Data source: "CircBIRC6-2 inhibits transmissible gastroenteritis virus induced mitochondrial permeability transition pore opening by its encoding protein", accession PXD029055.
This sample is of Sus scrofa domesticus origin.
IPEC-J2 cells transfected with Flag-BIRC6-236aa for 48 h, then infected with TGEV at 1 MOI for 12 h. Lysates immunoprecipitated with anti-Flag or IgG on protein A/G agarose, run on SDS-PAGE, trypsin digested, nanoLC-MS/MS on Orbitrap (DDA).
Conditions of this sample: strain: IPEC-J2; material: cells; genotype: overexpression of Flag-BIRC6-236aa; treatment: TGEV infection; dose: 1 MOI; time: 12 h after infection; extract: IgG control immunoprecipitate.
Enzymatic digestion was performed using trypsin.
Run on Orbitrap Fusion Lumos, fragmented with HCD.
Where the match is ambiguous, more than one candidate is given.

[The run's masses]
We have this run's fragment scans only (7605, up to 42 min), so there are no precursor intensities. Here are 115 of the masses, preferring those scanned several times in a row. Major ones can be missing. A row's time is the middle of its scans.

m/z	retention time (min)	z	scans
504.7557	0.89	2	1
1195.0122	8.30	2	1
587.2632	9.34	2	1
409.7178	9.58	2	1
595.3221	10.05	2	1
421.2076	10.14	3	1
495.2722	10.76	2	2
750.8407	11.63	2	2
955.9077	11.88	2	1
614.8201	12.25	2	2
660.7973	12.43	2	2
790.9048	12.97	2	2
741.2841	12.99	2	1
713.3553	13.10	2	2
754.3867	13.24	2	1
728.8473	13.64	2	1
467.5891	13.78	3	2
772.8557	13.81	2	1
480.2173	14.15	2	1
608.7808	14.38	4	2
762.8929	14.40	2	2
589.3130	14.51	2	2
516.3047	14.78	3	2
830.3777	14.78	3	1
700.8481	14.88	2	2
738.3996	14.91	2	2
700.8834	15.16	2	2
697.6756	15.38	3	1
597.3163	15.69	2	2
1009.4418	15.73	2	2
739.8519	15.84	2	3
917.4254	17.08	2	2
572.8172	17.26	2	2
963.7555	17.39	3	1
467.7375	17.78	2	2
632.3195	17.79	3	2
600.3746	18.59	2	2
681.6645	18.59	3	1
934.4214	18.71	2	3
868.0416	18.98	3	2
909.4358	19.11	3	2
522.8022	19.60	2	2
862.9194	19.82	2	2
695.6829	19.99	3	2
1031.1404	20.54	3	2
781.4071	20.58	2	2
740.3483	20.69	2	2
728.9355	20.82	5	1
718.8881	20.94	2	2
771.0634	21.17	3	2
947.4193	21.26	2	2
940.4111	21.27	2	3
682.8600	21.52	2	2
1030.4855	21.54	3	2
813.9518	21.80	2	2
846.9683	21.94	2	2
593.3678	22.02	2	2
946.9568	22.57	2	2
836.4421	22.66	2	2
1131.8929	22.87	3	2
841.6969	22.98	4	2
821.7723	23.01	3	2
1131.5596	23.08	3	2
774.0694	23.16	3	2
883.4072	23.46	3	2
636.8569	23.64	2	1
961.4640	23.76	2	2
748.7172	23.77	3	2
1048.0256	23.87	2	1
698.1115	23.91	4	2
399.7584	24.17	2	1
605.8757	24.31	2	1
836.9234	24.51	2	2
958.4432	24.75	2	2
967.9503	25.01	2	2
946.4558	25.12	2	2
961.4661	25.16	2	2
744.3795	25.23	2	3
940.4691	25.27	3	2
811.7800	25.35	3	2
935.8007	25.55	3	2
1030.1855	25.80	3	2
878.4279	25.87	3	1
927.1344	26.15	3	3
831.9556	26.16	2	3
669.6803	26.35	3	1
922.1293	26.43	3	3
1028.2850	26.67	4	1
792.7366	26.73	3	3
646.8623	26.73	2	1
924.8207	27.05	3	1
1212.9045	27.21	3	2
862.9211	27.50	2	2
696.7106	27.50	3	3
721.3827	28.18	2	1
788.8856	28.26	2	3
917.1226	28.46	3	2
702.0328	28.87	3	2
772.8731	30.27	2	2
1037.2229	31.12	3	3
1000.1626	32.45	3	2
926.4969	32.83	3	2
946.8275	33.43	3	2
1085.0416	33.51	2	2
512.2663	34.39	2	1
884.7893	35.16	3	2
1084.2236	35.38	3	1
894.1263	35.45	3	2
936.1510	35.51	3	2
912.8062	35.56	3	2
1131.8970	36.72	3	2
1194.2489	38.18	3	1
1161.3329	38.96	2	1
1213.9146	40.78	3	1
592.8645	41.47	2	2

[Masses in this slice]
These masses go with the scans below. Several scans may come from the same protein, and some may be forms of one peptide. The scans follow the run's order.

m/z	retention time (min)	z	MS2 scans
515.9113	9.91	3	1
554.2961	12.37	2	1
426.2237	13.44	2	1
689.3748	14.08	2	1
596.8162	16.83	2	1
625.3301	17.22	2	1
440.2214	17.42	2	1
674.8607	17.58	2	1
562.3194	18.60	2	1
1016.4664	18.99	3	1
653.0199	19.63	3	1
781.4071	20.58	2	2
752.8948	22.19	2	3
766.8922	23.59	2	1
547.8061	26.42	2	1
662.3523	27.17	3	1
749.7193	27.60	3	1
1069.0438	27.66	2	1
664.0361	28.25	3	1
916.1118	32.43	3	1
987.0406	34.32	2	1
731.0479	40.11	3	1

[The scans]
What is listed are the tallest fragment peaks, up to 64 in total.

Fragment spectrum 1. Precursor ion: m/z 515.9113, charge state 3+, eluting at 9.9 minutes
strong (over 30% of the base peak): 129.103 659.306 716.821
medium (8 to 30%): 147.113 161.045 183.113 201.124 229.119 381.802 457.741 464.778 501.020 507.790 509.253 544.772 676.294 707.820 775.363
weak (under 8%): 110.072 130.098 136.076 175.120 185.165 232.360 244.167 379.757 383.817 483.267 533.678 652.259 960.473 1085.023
First choice: LDGGDAGGKVEEENR
Certainty: confident, 99%
From: B-cell receptor-associated protein (A0A480VNC1)
Ion assignments: 175.12 (y(1)), 201.12 (a(2)), 229.12 (b(2)), 509.25 (y(9)^2+), 544.77 (y(10)^2+), 659.31 (y(13)^2+), 676.29 (y(5)), 707.82 (y(14)-H2O^2+), 716.82 (y(14)^2+), 775.36 (y(6)), 960.47 (y(8))

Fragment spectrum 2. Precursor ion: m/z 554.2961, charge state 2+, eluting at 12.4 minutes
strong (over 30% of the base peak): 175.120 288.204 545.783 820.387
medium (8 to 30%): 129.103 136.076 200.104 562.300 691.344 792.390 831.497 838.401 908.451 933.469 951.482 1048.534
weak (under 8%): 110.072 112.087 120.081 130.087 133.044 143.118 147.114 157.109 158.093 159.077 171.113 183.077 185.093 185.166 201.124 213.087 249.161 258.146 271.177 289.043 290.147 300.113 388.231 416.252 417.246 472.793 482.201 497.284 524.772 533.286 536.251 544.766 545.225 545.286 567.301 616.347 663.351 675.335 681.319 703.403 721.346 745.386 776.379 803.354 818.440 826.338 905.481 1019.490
First choice: RLYEEELR
Certainty: possible, 50%
Alternative assignments: RLYEEEIR - possible, 50%
These differ only by I and L, which have the same mass.
From: IF rod domain-containing protein (LOC100523123, A0A287AQ18)
Ion assignments for the first candidate: 112.09 (immonium R-NH3), 136.08 (immonium Y), 157.11 (y(1)-H2O), 158.09 (y(1)-NH3), 175.12 (y(1)), 271.18 (y(2)-NH3), 288.20 (y(2)), 417.25 (y(3)), 545.29 (prec-H2O^2+), 545.78 (prec-NH3^2+), 562.30 (b(4)), 663.35 (a(5)), 675.34 (y(5)), 691.34 (b(5)), 792.39 (a(6)), 803.35 (b(6)-NH3), 820.39 (b(6)), 838.40 (y(6)), 905.48 (a(7)), 933.47 (b(7)), 951.48 (y(7))

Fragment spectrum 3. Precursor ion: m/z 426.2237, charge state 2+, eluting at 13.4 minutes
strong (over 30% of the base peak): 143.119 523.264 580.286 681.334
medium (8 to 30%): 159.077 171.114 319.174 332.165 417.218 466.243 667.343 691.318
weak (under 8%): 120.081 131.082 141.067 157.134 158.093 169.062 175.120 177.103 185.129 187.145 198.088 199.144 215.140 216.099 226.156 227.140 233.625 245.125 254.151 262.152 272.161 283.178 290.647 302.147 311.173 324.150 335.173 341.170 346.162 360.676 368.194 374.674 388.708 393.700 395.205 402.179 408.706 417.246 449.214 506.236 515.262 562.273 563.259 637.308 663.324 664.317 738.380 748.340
First choice: GLTGGFGSR
Certainty: confident, 99%
From: IF rod domain-containing protein (LOC100523123, A0A287AQ18)
Ion assignments: 120.08 (immonium F), 131.08 (internal TG-CO), 141.07 (internal TG-H2O), 143.12 (a(2)), 158.09 (y(1)-NH3), 159.08 (internal TG), 171.11 (b(2)), 175.12 (y(1)), 187.15 (internal LT-CO), 198.09 (internal TGG-H2O), 215.14 (internal LT), 216.10 (internal TGG), 233.63 (y(4)^2+), 245.13 (y(2)-NH3), 254.15 (b(3)-H2O), 262.15 (y(2)), 272.16 (b(3)), 290.65 (y(6)^2+), 302.15 (y(3)-NH3), 311.17 (b(4)-H2O), 319.17 (y(3)), 332.17 (y(7)-H2O^2+), 341.17 (y(7)^2+), 368.19 (b(5)-H2O), 388.71 (y(8)-H2O^2+), 417.22 (prec-H2O^2+), 449.21 (y(4)-NH3), 466.24 (y(4)), 506.24 (y(5)-NH3), 515.26 (b(6)-H2O), 523.26 (y(5)), 562.27 (y(6)-H2O), 563.26 (y(6)-NH3), 580.29 (y(6)), 663.32 (y(7)-H2O), 681.33 (y(7))

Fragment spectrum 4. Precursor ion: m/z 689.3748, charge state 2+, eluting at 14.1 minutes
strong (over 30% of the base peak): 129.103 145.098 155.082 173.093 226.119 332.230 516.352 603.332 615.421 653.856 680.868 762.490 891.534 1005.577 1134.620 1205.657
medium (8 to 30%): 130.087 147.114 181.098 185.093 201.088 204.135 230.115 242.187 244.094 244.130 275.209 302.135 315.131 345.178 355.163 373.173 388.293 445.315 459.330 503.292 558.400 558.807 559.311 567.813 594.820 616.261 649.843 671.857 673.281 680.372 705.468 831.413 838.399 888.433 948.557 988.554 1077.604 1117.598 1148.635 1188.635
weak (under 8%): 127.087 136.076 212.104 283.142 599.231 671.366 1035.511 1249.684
First choice: ATAENEFVALK(cam)K
Certainty: likely, 70%
From: IF rod domain-containing protein (LOC100523123, A0A287AQ18), if the peptide is right
Ion assignments: 129.10 (y(1)-H2O), 130.09 (y(1)-NH3), 145.10 (a(2)), 147.11 (y(1)), 155.08 (b(2)-H2O), 173.09 (b(2)), 201.09 (internal AE), 226.12 (b(3)-H2O), 244.09 (internal EN), 244.13 (b(3)), 302.14 (internal TAE), 315.13 (internal AEN), 332.23 (y(2)), 345.18 (a(4)), 355.16 (b(4)-H2O), 373.17 (b(4)), 445.32 (y(3)), 503.29 (y(8)^2+), 516.35 (y(4)), 558.81 (y(9)-H2O^2+), 559.31 (y(9)-H2O^2+ isotope), 567.81 (y(9)^2+), 594.82 (y(10)-NH3^2+), 599.23 (b(6)-NH3), 603.33 (y(10)^2+), 615.42 (y(5)), 616.26 (b(6)), 653.86 (y(11)^2+), 680.37 (prec-H2O^2+), 680.87 (prec-NH3^2+), 762.49 (y(6)), 891.53 (y(7)), 988.55 (y(8)-NH3), 1005.58 (y(8)), 1117.60 (y(9)-NH3), 1134.62 (y(9)), 1188.64 (y(10)-NH3), 1205.66 (y(10))

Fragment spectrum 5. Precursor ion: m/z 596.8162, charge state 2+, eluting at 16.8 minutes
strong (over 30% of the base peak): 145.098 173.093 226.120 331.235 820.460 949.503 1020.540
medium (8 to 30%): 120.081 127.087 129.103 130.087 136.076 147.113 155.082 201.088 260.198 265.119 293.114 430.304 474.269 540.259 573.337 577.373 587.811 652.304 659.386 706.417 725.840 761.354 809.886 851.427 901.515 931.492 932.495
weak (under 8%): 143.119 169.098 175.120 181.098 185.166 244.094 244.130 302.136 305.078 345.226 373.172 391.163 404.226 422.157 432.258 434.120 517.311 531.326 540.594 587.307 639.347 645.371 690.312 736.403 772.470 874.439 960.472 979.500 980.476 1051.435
First choice: ATAENEFVALK
Certainty: likely, 80%
Alternative assignments: TAAENEFVALK - unlikely, 20%
Another sequence also explains some of the peaks.
From: IF rod domain-containing protein (LOC100523123, A0A287AQ18), if the peptide is right
Ion assignments for the first candidate: 120.08 (immonium F), 129.10 (y(1)-H2O), 130.09 (y(1)-NH3), 145.10 (a(2)), 147.11 (y(1)), 155.08 (b(2)-H2O), 173.09 (b(2)), 201.09 (internal AE), 226.12 (b(3)-H2O), 244.09 (internal EN), 244.13 (b(3)), 260.20 (y(2)), 302.14 (internal TAE), 331.24 (y(3)), 373.17 (b(4)), 391.16 (internal NEF), 430.30 (y(4)), 577.37 (y(5)), 587.81 (prec-H2O^2+), 706.42 (y(6)), 820.46 (y(7)), 931.49 (y(8)-H2O), 932.50 (y(8)-H2O isotope), 949.50 (y(8)), 1020.54 (y(9))

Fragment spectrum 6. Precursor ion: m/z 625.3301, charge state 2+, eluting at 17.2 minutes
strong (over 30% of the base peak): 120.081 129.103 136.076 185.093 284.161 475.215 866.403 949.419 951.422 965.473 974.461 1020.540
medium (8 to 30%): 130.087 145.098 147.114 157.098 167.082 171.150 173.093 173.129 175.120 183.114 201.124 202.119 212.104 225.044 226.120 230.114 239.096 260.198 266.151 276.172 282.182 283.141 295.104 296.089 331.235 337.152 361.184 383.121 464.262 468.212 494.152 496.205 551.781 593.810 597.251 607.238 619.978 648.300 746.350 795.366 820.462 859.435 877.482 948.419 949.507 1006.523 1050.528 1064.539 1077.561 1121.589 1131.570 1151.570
First choice: (cam)-ATAENEFVALK
Certainty: unlikely, 35%
From: IF rod domain-containing protein (LOC100523123, A0A287AQ18), if the peptide is right
Ion assignments: 120.08 (immonium F), 129.10 (y(1)-H2O), 130.09 (y(1)-NH3), 147.11 (y(1)), 202.12 (a(2)), 212.10 (b(2)-H2O), 230.11 (b(2)), 260.20 (y(2)), 283.14 (b(3)-H2O), 331.24 (y(3)), 820.46 (y(7)), 949.51 (y(8)), 1020.54 (y(9)), 1121.59 (y(10))

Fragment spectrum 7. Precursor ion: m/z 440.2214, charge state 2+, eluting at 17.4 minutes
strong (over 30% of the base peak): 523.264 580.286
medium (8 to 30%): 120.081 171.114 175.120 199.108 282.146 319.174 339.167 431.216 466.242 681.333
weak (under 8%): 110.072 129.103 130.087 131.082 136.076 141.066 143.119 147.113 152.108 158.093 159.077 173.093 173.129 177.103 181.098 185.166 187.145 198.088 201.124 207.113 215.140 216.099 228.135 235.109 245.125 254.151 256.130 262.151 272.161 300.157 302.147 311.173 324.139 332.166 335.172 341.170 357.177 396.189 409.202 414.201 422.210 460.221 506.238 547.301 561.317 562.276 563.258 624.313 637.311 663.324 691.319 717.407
Against scan 3, this peptide measures about 28.00 Da heavier. The peaks in common include that scan's y(1), y(2), y(3), y(4), y(5), y(6), y(7) and y(7)^2+. Moved by the same mass: scan 3's b(2) to 199.11, b(3) to 300.16.
First choice: (fo)-GLTGGFGSR
Certainty: probable, 85%
From: IF rod domain-containing protein (LOC100523123, A0A287AQ18)
Ion assignments: 120.08 (immonium F), 131.08 (internal TG-CO), 141.07 (internal TG-H2O), 158.09 (y(1)-NH3), 159.08 (internal TG), 171.11 (a(2)), 175.12 (y(1)), 181.10 (b(2)-H2O), 187.15 (internal LT-CO), 198.09 (internal TGG-H2O), 199.11 (b(2)), 215.14 (internal LT), 216.10 (internal TGG), 245.13 (y(2)-NH3), 262.15 (y(2)), 272.16 (a(3)), 282.15 (b(3)-H2O), 300.16 (b(3)), 302.15 (y(3)-NH3), 319.17 (y(3)), 332.17 (y(7)-H2O^2+), 339.17 (b(4)-H2O), 341.17 (y(7)^2+), 357.18 (b(4)), 396.19 (b(5)-H2O), 414.20 (b(5)), 431.22 (prec-H2O^2+), 466.24 (y(4)), 506.24 (y(5)-NH3), 523.26 (y(5)), 562.28 (y(6)-H2O), 563.26 (y(6)-NH3), 580.29 (y(6)), 663.32 (y(7)-H2O), 681.33 (y(7))

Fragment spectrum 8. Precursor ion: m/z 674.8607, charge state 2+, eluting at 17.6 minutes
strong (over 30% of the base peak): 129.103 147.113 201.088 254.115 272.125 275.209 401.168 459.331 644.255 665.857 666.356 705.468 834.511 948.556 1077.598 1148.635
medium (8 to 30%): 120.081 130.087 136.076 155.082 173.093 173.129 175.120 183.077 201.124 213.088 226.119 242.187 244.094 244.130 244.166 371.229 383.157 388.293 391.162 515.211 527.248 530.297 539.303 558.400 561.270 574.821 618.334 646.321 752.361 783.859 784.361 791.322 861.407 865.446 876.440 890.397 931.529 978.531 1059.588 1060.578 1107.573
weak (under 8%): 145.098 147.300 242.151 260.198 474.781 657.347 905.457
First choice: (fo)-ATAENEFVALKK
Certainty: probable, 90%
From: IF rod domain-containing protein (LOC100523123, A0A287AQ18)
Ion assignments: 120.08 (immonium F), 129.10 (y(1)-H2O), 130.09 (y(1)-NH3), 147.11 (y(1)), 173.09 (a(2)), 183.08 (b(2)-H2O), 201.09 (b(2)), 242.19 (internal LK), 244.09 (internal EN), 244.13 (a(3)), 254.12 (b(3)-H2O), 272.13 (b(3)), 275.21 (y(2)), 383.16 (b(4)-H2O), 388.29 (y(3)), 391.16 (internal NEF), 401.17 (b(4)), 459.33 (y(4)), 474.78 (y(8)^2+), 515.21 (b(5)), 530.30 (y(9)-H2O^2+), 539.30 (y(9)^2+), 558.40 (y(5)), 574.82 (y(10)^2+), 644.26 (b(6)), 665.86 (prec-H2O^2+), 666.36 (prec-H2O^2+ isotope), 705.47 (y(6)), 791.32 (b(7)), 834.51 (y(7)), 890.40 (b(8)), 931.53 (y(8)-NH3), 948.56 (y(8)), 1059.59 (y(9)-H2O), 1060.58 (y(9)-NH3), 1077.60 (y(9)), 1148.64 (y(10))

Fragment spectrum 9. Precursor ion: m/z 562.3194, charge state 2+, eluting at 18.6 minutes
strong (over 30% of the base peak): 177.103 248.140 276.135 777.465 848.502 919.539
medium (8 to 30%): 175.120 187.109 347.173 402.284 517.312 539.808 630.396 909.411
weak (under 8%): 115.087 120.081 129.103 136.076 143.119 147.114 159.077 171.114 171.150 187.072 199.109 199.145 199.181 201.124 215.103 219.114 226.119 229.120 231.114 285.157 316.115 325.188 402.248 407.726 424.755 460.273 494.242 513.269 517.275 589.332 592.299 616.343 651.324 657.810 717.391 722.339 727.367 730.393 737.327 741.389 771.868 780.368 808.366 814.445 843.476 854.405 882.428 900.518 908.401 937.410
First choice: (cam)-FAAFIDKVR
Certainty: likely, 80%
From: IF rod domain-containing protein (LOC100523123, A0A287AQ18), if the peptide is right
Ion assignments: 120.08 (immonium F), 175.12 (y(1)), 177.10 (a(1)), 201.12 (internal ID-CO), 219.11 (internal AF), 229.12 (internal ID), 248.14 (a(2)), 276.14 (b(2)), 347.17 (b(3)), 402.28 (y(3)), 424.76 (y(7)^2+), 460.27 (y(8)^2+), 494.24 (b(4)), 517.31 (y(4)), 630.40 (y(5)), 777.47 (y(6)), 848.50 (y(7)), 919.54 (y(8))

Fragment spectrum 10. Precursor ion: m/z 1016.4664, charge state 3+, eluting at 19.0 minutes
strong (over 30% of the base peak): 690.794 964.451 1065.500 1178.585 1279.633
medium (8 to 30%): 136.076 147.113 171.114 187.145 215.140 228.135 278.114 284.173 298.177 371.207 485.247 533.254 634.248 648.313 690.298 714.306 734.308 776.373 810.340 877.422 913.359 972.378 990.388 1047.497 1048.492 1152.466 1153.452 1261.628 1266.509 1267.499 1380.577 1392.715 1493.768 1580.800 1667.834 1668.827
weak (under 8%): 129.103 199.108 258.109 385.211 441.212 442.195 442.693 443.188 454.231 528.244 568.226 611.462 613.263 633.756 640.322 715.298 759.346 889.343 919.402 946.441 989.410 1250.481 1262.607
First choice: C(cam)LSPN(deam)VTSC(cam)IC(cam)TINFTLEQSFENPSK
Certainty: unlikely, 30%
Alternative assignments: C(cam)LSPNVTSC(cam)IC(cam)TIN(deam)FTLEQSFENPSK - unlikely, 15%
From: Cell cycle control protein (TMEM30A, A0A4X1UY67), if the peptide is right
Ion assignments for the first candidate: 129.10 (y(1)-H2O), 147.11 (y(1)), 533.25 (y(9)^2+), 640.32 (y(11)^2+), 1047.50 (y(9)-H2O), 1048.49 (y(9)-H2O isotope), 1065.50 (y(9)), 1178.59 (y(10)), 1261.63 (y(11)-H2O), 1262.61 (y(11)-NH3), 1279.63 (y(11))

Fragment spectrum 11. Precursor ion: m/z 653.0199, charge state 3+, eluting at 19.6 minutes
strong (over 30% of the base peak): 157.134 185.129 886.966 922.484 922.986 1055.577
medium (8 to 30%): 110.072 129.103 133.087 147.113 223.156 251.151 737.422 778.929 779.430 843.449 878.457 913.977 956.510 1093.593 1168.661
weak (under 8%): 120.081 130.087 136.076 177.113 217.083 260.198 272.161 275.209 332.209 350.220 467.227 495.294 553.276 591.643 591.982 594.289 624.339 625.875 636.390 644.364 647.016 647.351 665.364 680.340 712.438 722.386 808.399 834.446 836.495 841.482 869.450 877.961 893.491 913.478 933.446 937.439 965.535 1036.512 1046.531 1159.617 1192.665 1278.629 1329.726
First choice: LASELNHVQEVLEGYKK
Certainty: confident, 99%
From: IF rod domain-containing protein (LOC100523123, A0A287AQ18)
Ion assignments: 110.07 (immonium H), 129.10 (y(1)-H2O), 130.09 (y(1)-NH3), 136.08 (immonium Y), 147.11 (y(1)), 157.13 (a(2)), 185.13 (b(2)), 217.08 (internal SE), 272.16 (b(3)), 275.21 (y(2)), 495.29 (y(4)), 591.64 (y(15)^3+), 591.98 (y(15)^3+ isotope), 624.34 (y(5)), 647.02 (prec-H2O^3+), 647.35 (prec-NH3^3+), 665.36 (y(11)^2+), 722.39 (y(12)^2+), 737.42 (y(6)), 778.93 (y(13)^2+), 779.43 (y(13)^2+ isotope), 834.45 (y(14)-H2O^2+), 836.50 (y(7)), 843.45 (y(14)^2+), 877.96 (y(15)-H2O^2+), 878.46 (y(15)-NH3^2+), 886.97 (y(15)^2+), 913.48 (y(16)-H2O^2+), 913.98 (y(16)-NH3^2+), 922.48 (y(16)^2+), 922.99 (y(16)^2+ isotope), 965.54 (y(8)), 1093.59 (y(9)), 1192.67 (y(10)), 1329.73 (y(11))
Likely also present: HLVDEPQNLIK, charge 2, m/z 653.37; its peaks: 251.15 (b(2)), 260.20 (y(2)), 350.22 (b(3)), 594.29 (b(5)), 712.44 (y(6)), 841.48 (y(7)), 933.45 (b(8)), 956.51 (y(8)), 1046.53 (b(9)), 1055.58 (y(9)), 1159.62 (b(10)), 1168.66 (y(10))

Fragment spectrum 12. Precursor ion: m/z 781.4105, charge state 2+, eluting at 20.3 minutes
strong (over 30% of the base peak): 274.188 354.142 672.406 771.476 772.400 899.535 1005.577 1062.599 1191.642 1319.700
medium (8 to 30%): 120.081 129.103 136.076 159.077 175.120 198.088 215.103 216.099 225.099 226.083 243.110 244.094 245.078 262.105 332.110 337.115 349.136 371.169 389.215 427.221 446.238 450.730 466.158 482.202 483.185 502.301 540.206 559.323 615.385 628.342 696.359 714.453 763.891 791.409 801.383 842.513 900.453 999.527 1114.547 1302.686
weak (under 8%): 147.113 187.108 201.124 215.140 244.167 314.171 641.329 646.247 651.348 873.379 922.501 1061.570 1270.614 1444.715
First choice: QNQEYQVLLD(cam)VR
Certainty: likely, 70%
Ion assignments: 136.08 (immonium Y), 175.12 (y(1)), 225.10 (b(2)-H2O), 226.08 (b(2)-NH3), 243.11 (b(2)), 274.19 (y(2)), 354.14 (b(3)-NH3), 371.17 (b(3)), 446.24 (y(3)), 482.20 (b(4)-H2O), 483.19 (b(4)-NH3), 559.32 (y(4)), 646.25 (b(5)-NH3), 651.35 (y(10)-H2O^2+), 672.41 (y(5)), 771.48 (y(6)), 772.40 (prec-H2O^2+), 873.38 (b(7)-NH3), 899.54 (y(7)), 1062.60 (y(8)), 1191.64 (y(9)), 1270.61 (b(10)-H2O), 1302.69 (y(10)-NH3), 1319.70 (y(10))

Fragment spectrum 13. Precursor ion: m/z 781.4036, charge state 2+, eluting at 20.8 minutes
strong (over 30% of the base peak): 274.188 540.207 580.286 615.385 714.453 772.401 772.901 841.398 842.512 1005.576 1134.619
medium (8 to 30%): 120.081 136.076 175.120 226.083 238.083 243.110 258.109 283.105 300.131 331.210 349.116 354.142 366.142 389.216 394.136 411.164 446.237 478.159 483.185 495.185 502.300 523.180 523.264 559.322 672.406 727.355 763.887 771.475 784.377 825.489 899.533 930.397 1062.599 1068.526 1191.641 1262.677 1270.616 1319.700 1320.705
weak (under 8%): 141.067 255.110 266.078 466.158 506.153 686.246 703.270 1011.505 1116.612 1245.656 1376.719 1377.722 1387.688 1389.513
First choice: (cam)-QNQEYQVLLDVR
Certainty: likely, 65%
Ion assignments: 136.08 (immonium Y), 175.12 (y(1)), 243.11 (internal NQ), 258.11 (internal QE), 274.19 (y(2)), 283.11 (b(2)-NH3), 300.13 (b(2)), 389.22 (y(3)), 411.16 (b(3)-NH3), 502.30 (y(4)), 540.21 (b(4)-NH3), 615.39 (y(5)), 703.27 (b(5)-NH3), 714.45 (y(6)), 772.40 (prec-H2O^2+), 772.90 (prec-H2O^2+ isotope), 825.49 (y(7)-NH3), 842.51 (y(7)), 930.40 (b(7)-NH3), 1005.58 (y(8)), 1116.61 (y(9)-H2O), 1134.62 (y(9)), 1245.66 (y(10)-NH3), 1262.68 (y(10)), 1270.62 (b(10)-H2O), 1376.72 (y(11)), 1377.72 (y(11) isotope), 1387.69 (b(11))

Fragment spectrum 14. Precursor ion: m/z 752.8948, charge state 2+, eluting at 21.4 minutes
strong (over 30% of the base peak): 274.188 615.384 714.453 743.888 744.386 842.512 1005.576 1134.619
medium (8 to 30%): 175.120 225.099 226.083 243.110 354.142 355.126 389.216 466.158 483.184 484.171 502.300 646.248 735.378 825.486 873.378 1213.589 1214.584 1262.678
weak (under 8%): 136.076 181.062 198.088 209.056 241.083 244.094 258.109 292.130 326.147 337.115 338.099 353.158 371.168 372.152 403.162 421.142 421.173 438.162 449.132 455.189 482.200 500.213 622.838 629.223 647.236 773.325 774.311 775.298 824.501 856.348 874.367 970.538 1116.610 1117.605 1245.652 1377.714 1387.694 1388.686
First choice: QNQEYQVLLDVR
Certainty: confident, 99%
Ion assignments: 136.08 (immonium Y), 175.12 (y(1)), 225.10 (b(2)-H2O), 226.08 (b(2)-NH3), 243.11 (b(2)), 258.11 (internal QE), 274.19 (y(2)), 292.13 (internal YQ), 353.16 (b(3)-H2O), 354.14 (b(3)-NH3), 371.17 (b(3)), 372.15 (internal NQE), 389.22 (y(3)), 403.16 (internal QEY-H2O), 421.17 (internal QEY), 482.20 (b(4)-H2O), 483.18 (b(4)-NH3), 500.21 (b(4)), 502.30 (y(4)), 615.38 (y(5)), 622.84 (y(10)-H2O^2+), 646.25 (b(5)-NH3), 714.45 (y(6)), 743.89 (prec-H2O^2+), 744.39 (prec-NH3^2+), 773.33 (b(6)-H2O), 774.31 (b(6)-NH3), 824.50 (y(7)-H2O), 825.49 (y(7)-NH3), 842.51 (y(7)), 873.38 (b(7)-NH3), 1005.58 (y(8)), 1116.61 (y(9)-H2O), 1117.61 (y(9)-H2O isotope), 1134.62 (y(9)), 1213.59 (b(10)-H2O), 1214.58 (b(10)-NH3), 1245.65 (y(10)-NH3), 1262.68 (y(10))

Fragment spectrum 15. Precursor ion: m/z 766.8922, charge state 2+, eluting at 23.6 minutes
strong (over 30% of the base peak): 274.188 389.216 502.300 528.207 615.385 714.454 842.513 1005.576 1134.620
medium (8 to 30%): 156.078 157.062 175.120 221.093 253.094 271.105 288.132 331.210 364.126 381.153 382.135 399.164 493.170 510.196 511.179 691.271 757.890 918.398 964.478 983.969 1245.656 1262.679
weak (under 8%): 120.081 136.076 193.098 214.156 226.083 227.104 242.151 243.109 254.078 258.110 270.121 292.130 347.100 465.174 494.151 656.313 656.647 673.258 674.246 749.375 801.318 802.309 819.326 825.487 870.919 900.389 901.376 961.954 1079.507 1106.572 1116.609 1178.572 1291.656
Relative to scan 14, this peptide measures about 27.99 Da heavier. Shared peaks include scan 14's y(3), y(4), y(5), y(6), y(7), y(8), y(9) and y(10). Moved by the same mass: scan 14's b(2) to 271.11, b(3) to 399.16, b(4) to 528.21.
First choice: (fo)-QNQEYQVLLDVR
Certainty: likely, 70%
Ion assignments: 136.08 (immonium Y), 157.06 (b(1)), 175.12 (y(1)), 243.11 (a(2)), 253.09 (b(2)-H2O), 254.08 (b(2)-NH3), 258.11 (internal QE), 271.11 (b(2)), 274.19 (y(2)), 292.13 (internal YQ), 381.15 (b(3)-H2O), 382.14 (b(3)-NH3), 389.22 (y(3)), 399.16 (b(3)), 502.30 (y(4)), 510.20 (b(4)-H2O), 511.18 (b(4)-NH3), 528.21 (b(4)), 615.39 (y(5)), 673.26 (b(5)-H2O), 674.25 (b(5)-NH3), 691.27 (b(5)), 714.45 (y(6)), 757.89 (prec-H2O^2+), 801.32 (b(6)-H2O), 802.31 (b(6)-NH3), 819.33 (b(6)), 825.49 (y(7)-NH3), 842.51 (y(7)), 900.39 (b(7)-H2O), 901.38 (b(7)-NH3), 918.40 (b(7)), 1005.58 (y(8)), 1116.61 (y(9)-H2O), 1134.62 (y(9)), 1245.66 (y(10)-NH3), 1262.68 (y(10))

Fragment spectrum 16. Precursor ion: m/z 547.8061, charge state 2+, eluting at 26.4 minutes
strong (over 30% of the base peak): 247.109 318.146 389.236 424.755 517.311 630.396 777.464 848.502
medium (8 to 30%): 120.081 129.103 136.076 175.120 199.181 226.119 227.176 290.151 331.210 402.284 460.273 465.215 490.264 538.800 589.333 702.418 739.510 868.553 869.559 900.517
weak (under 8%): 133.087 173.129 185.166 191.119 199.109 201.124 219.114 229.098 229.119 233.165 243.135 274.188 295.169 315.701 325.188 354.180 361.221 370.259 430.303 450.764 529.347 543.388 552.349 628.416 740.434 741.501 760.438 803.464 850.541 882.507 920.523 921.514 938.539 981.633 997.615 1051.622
First choice: (fo)-FAAFIDKVR
Certainty: probable, 90%
From: IF rod domain-containing protein (LOC100523123, A0A287AQ18)
Ion assignments: 120.08 (immonium F), 175.12 (y(1)), 201.12 (internal ID-CO), 219.11 (a(2)), 229.10 (b(2)-H2O), 229.12 (internal ID), 247.11 (b(2)), 274.19 (y(2)), 290.15 (a(3)), 315.70 (y(5)^2+), 318.15 (b(3)), 389.24 (y(6)^2+), 402.28 (y(3)), 424.76 (y(7)^2+), 460.27 (y(8)^2+), 465.22 (b(4)), 517.31 (y(4)), 538.80 (prec-H2O^2+), 630.40 (y(5)), 760.44 (y(6)-NH3), 777.46 (y(6)), 848.50 (y(7))

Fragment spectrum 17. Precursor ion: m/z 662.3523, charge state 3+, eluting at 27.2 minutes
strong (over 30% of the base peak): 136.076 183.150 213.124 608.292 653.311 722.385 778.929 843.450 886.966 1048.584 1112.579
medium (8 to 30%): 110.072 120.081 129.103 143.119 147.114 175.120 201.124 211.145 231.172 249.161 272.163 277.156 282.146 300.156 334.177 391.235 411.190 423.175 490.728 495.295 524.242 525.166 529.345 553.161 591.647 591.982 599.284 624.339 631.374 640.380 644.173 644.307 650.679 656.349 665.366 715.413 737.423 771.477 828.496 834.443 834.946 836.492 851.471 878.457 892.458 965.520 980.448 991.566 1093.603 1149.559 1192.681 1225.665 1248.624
Against scan 11, this peptide measures about 28.00 Da heavier. Shared peaks include that scan's y(7), y(9), y(11)^2+, y(12)^2+, y(13)^2+, y(14)^2+, y(15)^2+ and y(15)^3+. Moved by the same mass: that scan's b(2) to 213.12, b(3) to 300.16.
First choice: (fo)-LASELNHVQEVLEGYKK
Certainty: likely, 80%
From: IF rod domain-containing protein (LOC100523123, A0A287AQ18), if the peptide is right
Ion assignments: 110.07 (immonium H), 129.10 (y(1)-H2O), 136.08 (immonium Y), 147.11 (y(1)), 213.12 (b(2)), 272.16 (a(3)), 282.15 (b(3)-H2O), 300.16 (b(3)), 411.19 (b(4)-H2O), 495.30 (y(4)), 591.65 (y(15)^3+), 591.98 (y(15)^3+ isotope), 624.34 (y(5)), 656.35 (prec-H2O^3+), 665.37 (y(11)^2+), 722.39 (y(12)^2+), 737.42 (y(6)), 778.93 (y(13)^2+), 834.44 (y(14)-H2O^2+), 834.95 (y(14)-H2O^2+ isotope), 836.49 (y(7)), 843.45 (y(14)^2+), 878.46 (y(15)-NH3^2+), 886.97 (y(15)^2+), 892.46 (b(8)), 1093.60 (y(9)), 1149.56 (b(10)), 1248.62 (b(11))

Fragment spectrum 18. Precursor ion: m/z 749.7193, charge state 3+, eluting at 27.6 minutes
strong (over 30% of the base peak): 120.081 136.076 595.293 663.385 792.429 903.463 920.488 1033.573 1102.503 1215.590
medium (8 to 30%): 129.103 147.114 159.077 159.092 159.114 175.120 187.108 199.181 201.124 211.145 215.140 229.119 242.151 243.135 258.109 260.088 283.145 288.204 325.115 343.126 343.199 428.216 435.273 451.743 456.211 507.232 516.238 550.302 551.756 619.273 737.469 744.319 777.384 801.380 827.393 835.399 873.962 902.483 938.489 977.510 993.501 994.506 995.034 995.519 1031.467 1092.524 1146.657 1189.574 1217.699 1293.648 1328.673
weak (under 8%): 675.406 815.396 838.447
First choice: K(fo)ADLETNTEALIQELDFLR
Certainty: unlikely, 25%
Alternative assignments: (fo)-KADLETNTEALIQELDFLR - unlikely, 20%
The fragments leave the site open.
From: a variant or close relative of IF rod domain-containing protein (LOC100523123, A0A287AQ18), if the peptide is right
Ion assignments for the first candidate: 120.08 (immonium F), 129.10 (a(1)), 175.12 (y(1)), 288.20 (y(2)), 435.27 (y(3)), 451.74 (y(7)-H2O^2+), 507.23 (b(9)-NH3^2+), 550.30 (y(4)), 663.39 (y(5)), 792.43 (y(6)), 902.48 (y(7)-H2O), 903.46 (y(7)-NH3), 920.49 (y(7)), 1033.57 (y(8)), 1146.66 (y(9)), 1217.70 (y(10))

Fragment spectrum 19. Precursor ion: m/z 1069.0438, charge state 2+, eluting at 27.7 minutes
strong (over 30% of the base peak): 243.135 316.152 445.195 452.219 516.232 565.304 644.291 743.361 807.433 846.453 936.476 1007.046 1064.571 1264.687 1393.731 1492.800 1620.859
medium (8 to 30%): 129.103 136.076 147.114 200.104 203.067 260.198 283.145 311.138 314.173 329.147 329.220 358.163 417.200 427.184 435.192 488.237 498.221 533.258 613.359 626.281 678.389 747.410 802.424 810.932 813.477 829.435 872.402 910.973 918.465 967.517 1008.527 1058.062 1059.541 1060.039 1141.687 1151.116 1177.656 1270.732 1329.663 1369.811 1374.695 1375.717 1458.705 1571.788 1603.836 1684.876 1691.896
First choice: SDLEANVEALVEESSFLKR as its M+1 isotope
Certainty: possible, 50%
From: a variant or close relative of IF rod domain-containing protein (LOC100523123, A0A287AQ18), if the peptide is right
Ion assignments: 203.07 (b(2)), 314.17 (internal LEA), 316.15 (b(3)), 358.16 (internal DLE), 417.20 (a(4)), 427.18 (b(4)-H2O), 445.20 (b(4)), 488.24 (a(5)), 498.22 (b(5)-H2O), 516.23 (b(5)), 802.42 (y(14)-NH3^2+), 810.93 (y(14)^2+), 846.45 (y(15)^2+), 910.97 (y(16)^2+), 967.52 (y(17)^2+), 1059.54 (prec-H2O^2+), 1060.04 (prec-NH3^2+), 1603.84 (y(14)-NH3), 1620.86 (y(14)), 1691.90 (y(15))

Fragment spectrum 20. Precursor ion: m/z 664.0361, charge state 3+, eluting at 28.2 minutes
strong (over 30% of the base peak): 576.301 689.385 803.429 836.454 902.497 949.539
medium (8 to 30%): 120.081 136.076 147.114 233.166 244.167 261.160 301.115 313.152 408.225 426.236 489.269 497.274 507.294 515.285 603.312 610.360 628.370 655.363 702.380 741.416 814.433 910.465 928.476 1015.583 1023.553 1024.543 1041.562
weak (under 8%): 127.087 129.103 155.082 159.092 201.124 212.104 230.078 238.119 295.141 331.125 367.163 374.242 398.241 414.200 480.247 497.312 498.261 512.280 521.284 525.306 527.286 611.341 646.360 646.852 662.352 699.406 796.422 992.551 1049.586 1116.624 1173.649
First choice: QATTIIADNIIFLSDQVK
Certainty: confident, 99%
From: Single-stranded DNA-binding protein (SSBP1, A0A8D1Z1T2)
Ion assignments: 120.08 (immonium F), 129.10 (y(1)-H2O), 147.11 (y(1)), 201.12 (internal LS), 230.08 (internal DN), 233.17 (internal IF-CO), 261.16 (internal IF), 301.12 (internal ADN), 331.13 (internal SDQ), 374.24 (y(3)), 414.20 (internal IADN), 489.27 (y(4)), 497.27 (b(5)-H2O), 498.26 (b(5)-NH3), 515.29 (b(5)), 576.30 (y(5)), 610.36 (b(6)-H2O), 611.34 (b(6)-NH3), 628.37 (b(6)), 689.39 (y(6)), 699.41 (b(7)), 796.42 (b(8)-H2O), 814.43 (b(8)), 836.45 (y(7)), 910.47 (b(9)-H2O), 928.48 (b(9)), 949.54 (y(8)), 1023.55 (b(10)-H2O), 1024.54 (b(10)-NH3), 1041.56 (b(10))

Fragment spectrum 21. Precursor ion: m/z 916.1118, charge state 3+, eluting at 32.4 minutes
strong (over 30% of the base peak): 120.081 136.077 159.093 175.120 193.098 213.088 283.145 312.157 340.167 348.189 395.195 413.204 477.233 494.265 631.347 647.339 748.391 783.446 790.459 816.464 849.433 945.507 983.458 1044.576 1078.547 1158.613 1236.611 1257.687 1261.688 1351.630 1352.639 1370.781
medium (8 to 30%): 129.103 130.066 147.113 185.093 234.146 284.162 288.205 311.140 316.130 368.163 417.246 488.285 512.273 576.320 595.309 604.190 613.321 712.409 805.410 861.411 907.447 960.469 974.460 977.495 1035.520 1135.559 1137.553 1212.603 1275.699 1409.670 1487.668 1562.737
First choice: MSLSEKSGPNPPLC(cam)RMPC(cam)TANEIR as its M+1 isotope
Certainty: possible, 60%
From: B-cell receptor-associated protein (A0A480VNC1), if the peptide is right
Ion assignments: 175.12 (y(1)), 288.21 (y(2)), 417.25 (y(3)), 960.47 (y(8)), 983.46 (y(17)-NH3^2+)

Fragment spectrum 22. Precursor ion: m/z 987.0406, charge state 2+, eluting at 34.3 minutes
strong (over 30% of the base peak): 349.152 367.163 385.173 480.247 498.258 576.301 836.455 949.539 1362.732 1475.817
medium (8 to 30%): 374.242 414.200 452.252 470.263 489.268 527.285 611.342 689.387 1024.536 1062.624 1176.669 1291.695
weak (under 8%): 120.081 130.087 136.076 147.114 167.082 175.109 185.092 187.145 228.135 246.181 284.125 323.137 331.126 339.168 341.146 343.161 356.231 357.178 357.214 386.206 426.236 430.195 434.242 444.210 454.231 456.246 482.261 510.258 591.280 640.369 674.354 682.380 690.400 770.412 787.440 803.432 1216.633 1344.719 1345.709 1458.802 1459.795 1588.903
Relative to scan 20, the neutral mass is about 17.02 Da lighter. Recurring here: that scan's y(1), y(3), y(4), y(5), y(6), y(7) and y(8). Shifted by that mass: that scan's b(5) to 498.26, b(6) to 611.34, b(7) to 682.38, b(10) to 1024.54.
First choice: (pyro)-QATTIIADNIIFLSDQVK
Certainty: confident, 99%
From: Single-stranded DNA-binding protein (SSBP1, A0A8D1Z1T2)
Ion assignments: 120.08 (immonium F), 130.09 (y(1)-NH3), 147.11 (y(1)), 228.14 (internal NI), 246.18 (y(2)), 284.13 (b(3)), 331.13 (internal SDQ), 343.16 (internal DNI), 356.23 (y(3)-H2O), 357.18 (a(4)), 357.21 (y(3)-NH3), 367.16 (b(4)-H2O), 374.24 (y(3)), 385.17 (b(4)), 414.20 (internal IADN), 430.20 (internal SDQV), 444.21 (internal LSDQ), 456.25 (internal DNII), 470.26 (a(5)), 480.25 (b(5)-H2O), 489.27 (y(4)), 498.26 (b(5)), 576.30 (y(5)), 611.34 (b(6)), 682.38 (b(7)), 689.39 (y(6)), 836.46 (y(7)), 949.54 (y(8)), 1024.54 (b(10)), 1062.62 (y(9)), 1176.67 (y(10)), 1291.70 (y(11)), 1344.72 (y(12)-H2O), 1345.71 (y(12)-NH3), 1362.73 (y(12)), 1458.80 (y(13)-NH3), 1459.80 (y(13)-NH3 isotope), 1475.82 (y(13)), 1588.90 (y(14))

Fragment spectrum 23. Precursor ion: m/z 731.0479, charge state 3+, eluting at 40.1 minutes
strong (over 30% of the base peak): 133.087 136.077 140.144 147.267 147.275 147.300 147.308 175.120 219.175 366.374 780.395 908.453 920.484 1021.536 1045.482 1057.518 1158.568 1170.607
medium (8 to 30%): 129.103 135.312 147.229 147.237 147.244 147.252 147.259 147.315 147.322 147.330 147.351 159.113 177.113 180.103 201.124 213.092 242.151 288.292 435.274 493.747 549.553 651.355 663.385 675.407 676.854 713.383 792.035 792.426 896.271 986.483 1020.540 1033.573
First choice: KSDLEANVEALIQETDFLR
Certainty: probable, 90%
Ion assignments: 175.12 (y(1)), 435.27 (y(3)), 493.75 (b(9)^2+), 651.36 (y(5)), 780.40 (y(6)), 908.45 (y(7)), 986.48 (b(9)), 1021.54 (y(8)), 1057.52 (b(10)), 1170.61 (b(11))

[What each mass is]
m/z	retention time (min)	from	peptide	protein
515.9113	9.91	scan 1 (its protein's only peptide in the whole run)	LDGGDAGGKVEEENR	B-cell receptor-associated protein (A0A480VNC1) (rests on one peptide)
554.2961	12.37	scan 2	RLYEEELR (I or L uncertain)	IF rod domain-containing protein (A0A287AQ18)
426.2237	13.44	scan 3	GLTGGFGSR	IF rod domain-containing protein (A0A287AQ18)
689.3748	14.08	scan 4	ATAENEFVALK(cam)K (uncertain)	IF rod domain-containing protein (A0A287AQ18), if the peptide is right
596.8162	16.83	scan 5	ATAENEFVALK (uncertain)	IF rod domain-containing protein (A0A287AQ18), if the peptide is right
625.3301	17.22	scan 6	(cam)-ATAENEFVALK (only a guess)	IF rod domain-containing protein (A0A287AQ18), if the peptide is right
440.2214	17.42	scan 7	(fo)-GLTGGFGSR	IF rod domain-containing protein (A0A287AQ18)
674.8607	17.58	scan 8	(fo)-ATAENEFVALKK	IF rod domain-containing protein (A0A287AQ18)
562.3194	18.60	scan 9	(cam)-FAAFIDKVR (uncertain)	IF rod domain-containing protein (A0A287AQ18), if the peptide is right
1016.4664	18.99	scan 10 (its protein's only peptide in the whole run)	C(cam)LSPN(deam)VTSC(cam)IC(cam)TINFTLEQSFENPSK (only a guess)	TMEM30A, if the peptide is right (rests on one peptide)
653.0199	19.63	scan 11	LASELNHVQEVLEGYKK	IF rod domain-containing protein (A0A287AQ18)
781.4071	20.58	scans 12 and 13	QNQEYQVLLD(cam)VR (uncertain)	-
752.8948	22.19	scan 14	QNQEYQVLLDVR	-
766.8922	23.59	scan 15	(fo)-QNQEYQVLLDVR (uncertain)	-
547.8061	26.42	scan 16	(fo)-FAAFIDKVR	IF rod domain-containing protein (A0A287AQ18)
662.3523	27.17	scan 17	(fo)-LASELNHVQEVLEGYKK (uncertain)	IF rod domain-containing protein (A0A287AQ18), if the peptide is right
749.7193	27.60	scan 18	K(fo)ADLETNTEALIQELDFLR (only a guess)	a variant or close relative of IF rod domain-containing protein (A0A287AQ18), if the peptide is right
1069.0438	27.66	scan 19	SDLEANVEALVEESSFLKR as its M+1 isotope (uncertain)	a variant or close relative of IF rod domain-containing protein (A0A287AQ18), if the peptide is right
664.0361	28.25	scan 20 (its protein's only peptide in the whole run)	QATTIIADNIIFLSDQVK	SSBP1 (rests on one peptide)
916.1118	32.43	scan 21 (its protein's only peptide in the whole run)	MSLSEKSGPNPPLC(cam)RMPC(cam)TANEIR as its M+1 isotope (uncertain)	B-cell receptor-associated protein (A0A480VNC1), if the peptide is right (rests on one peptide)
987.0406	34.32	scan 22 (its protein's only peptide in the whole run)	(pyro)-QATTIIADNIIFLSDQVK	SSBP1 (rests on one peptide)
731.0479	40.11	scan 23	KSDLEANVEALIQETDFLR	-

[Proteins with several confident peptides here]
- Scans 2, 3, 7, 8, 11 and 16: 5 peptides of IF rod domain-containing protein (LOC100523123, A0A287AQ18). These scans cover residues 40-48, 117-125, 176-192, 202-213 and 241-248 of its 497 residues. Scans 4, 5, 6, 9, 17, 18 and 19 may belong here too.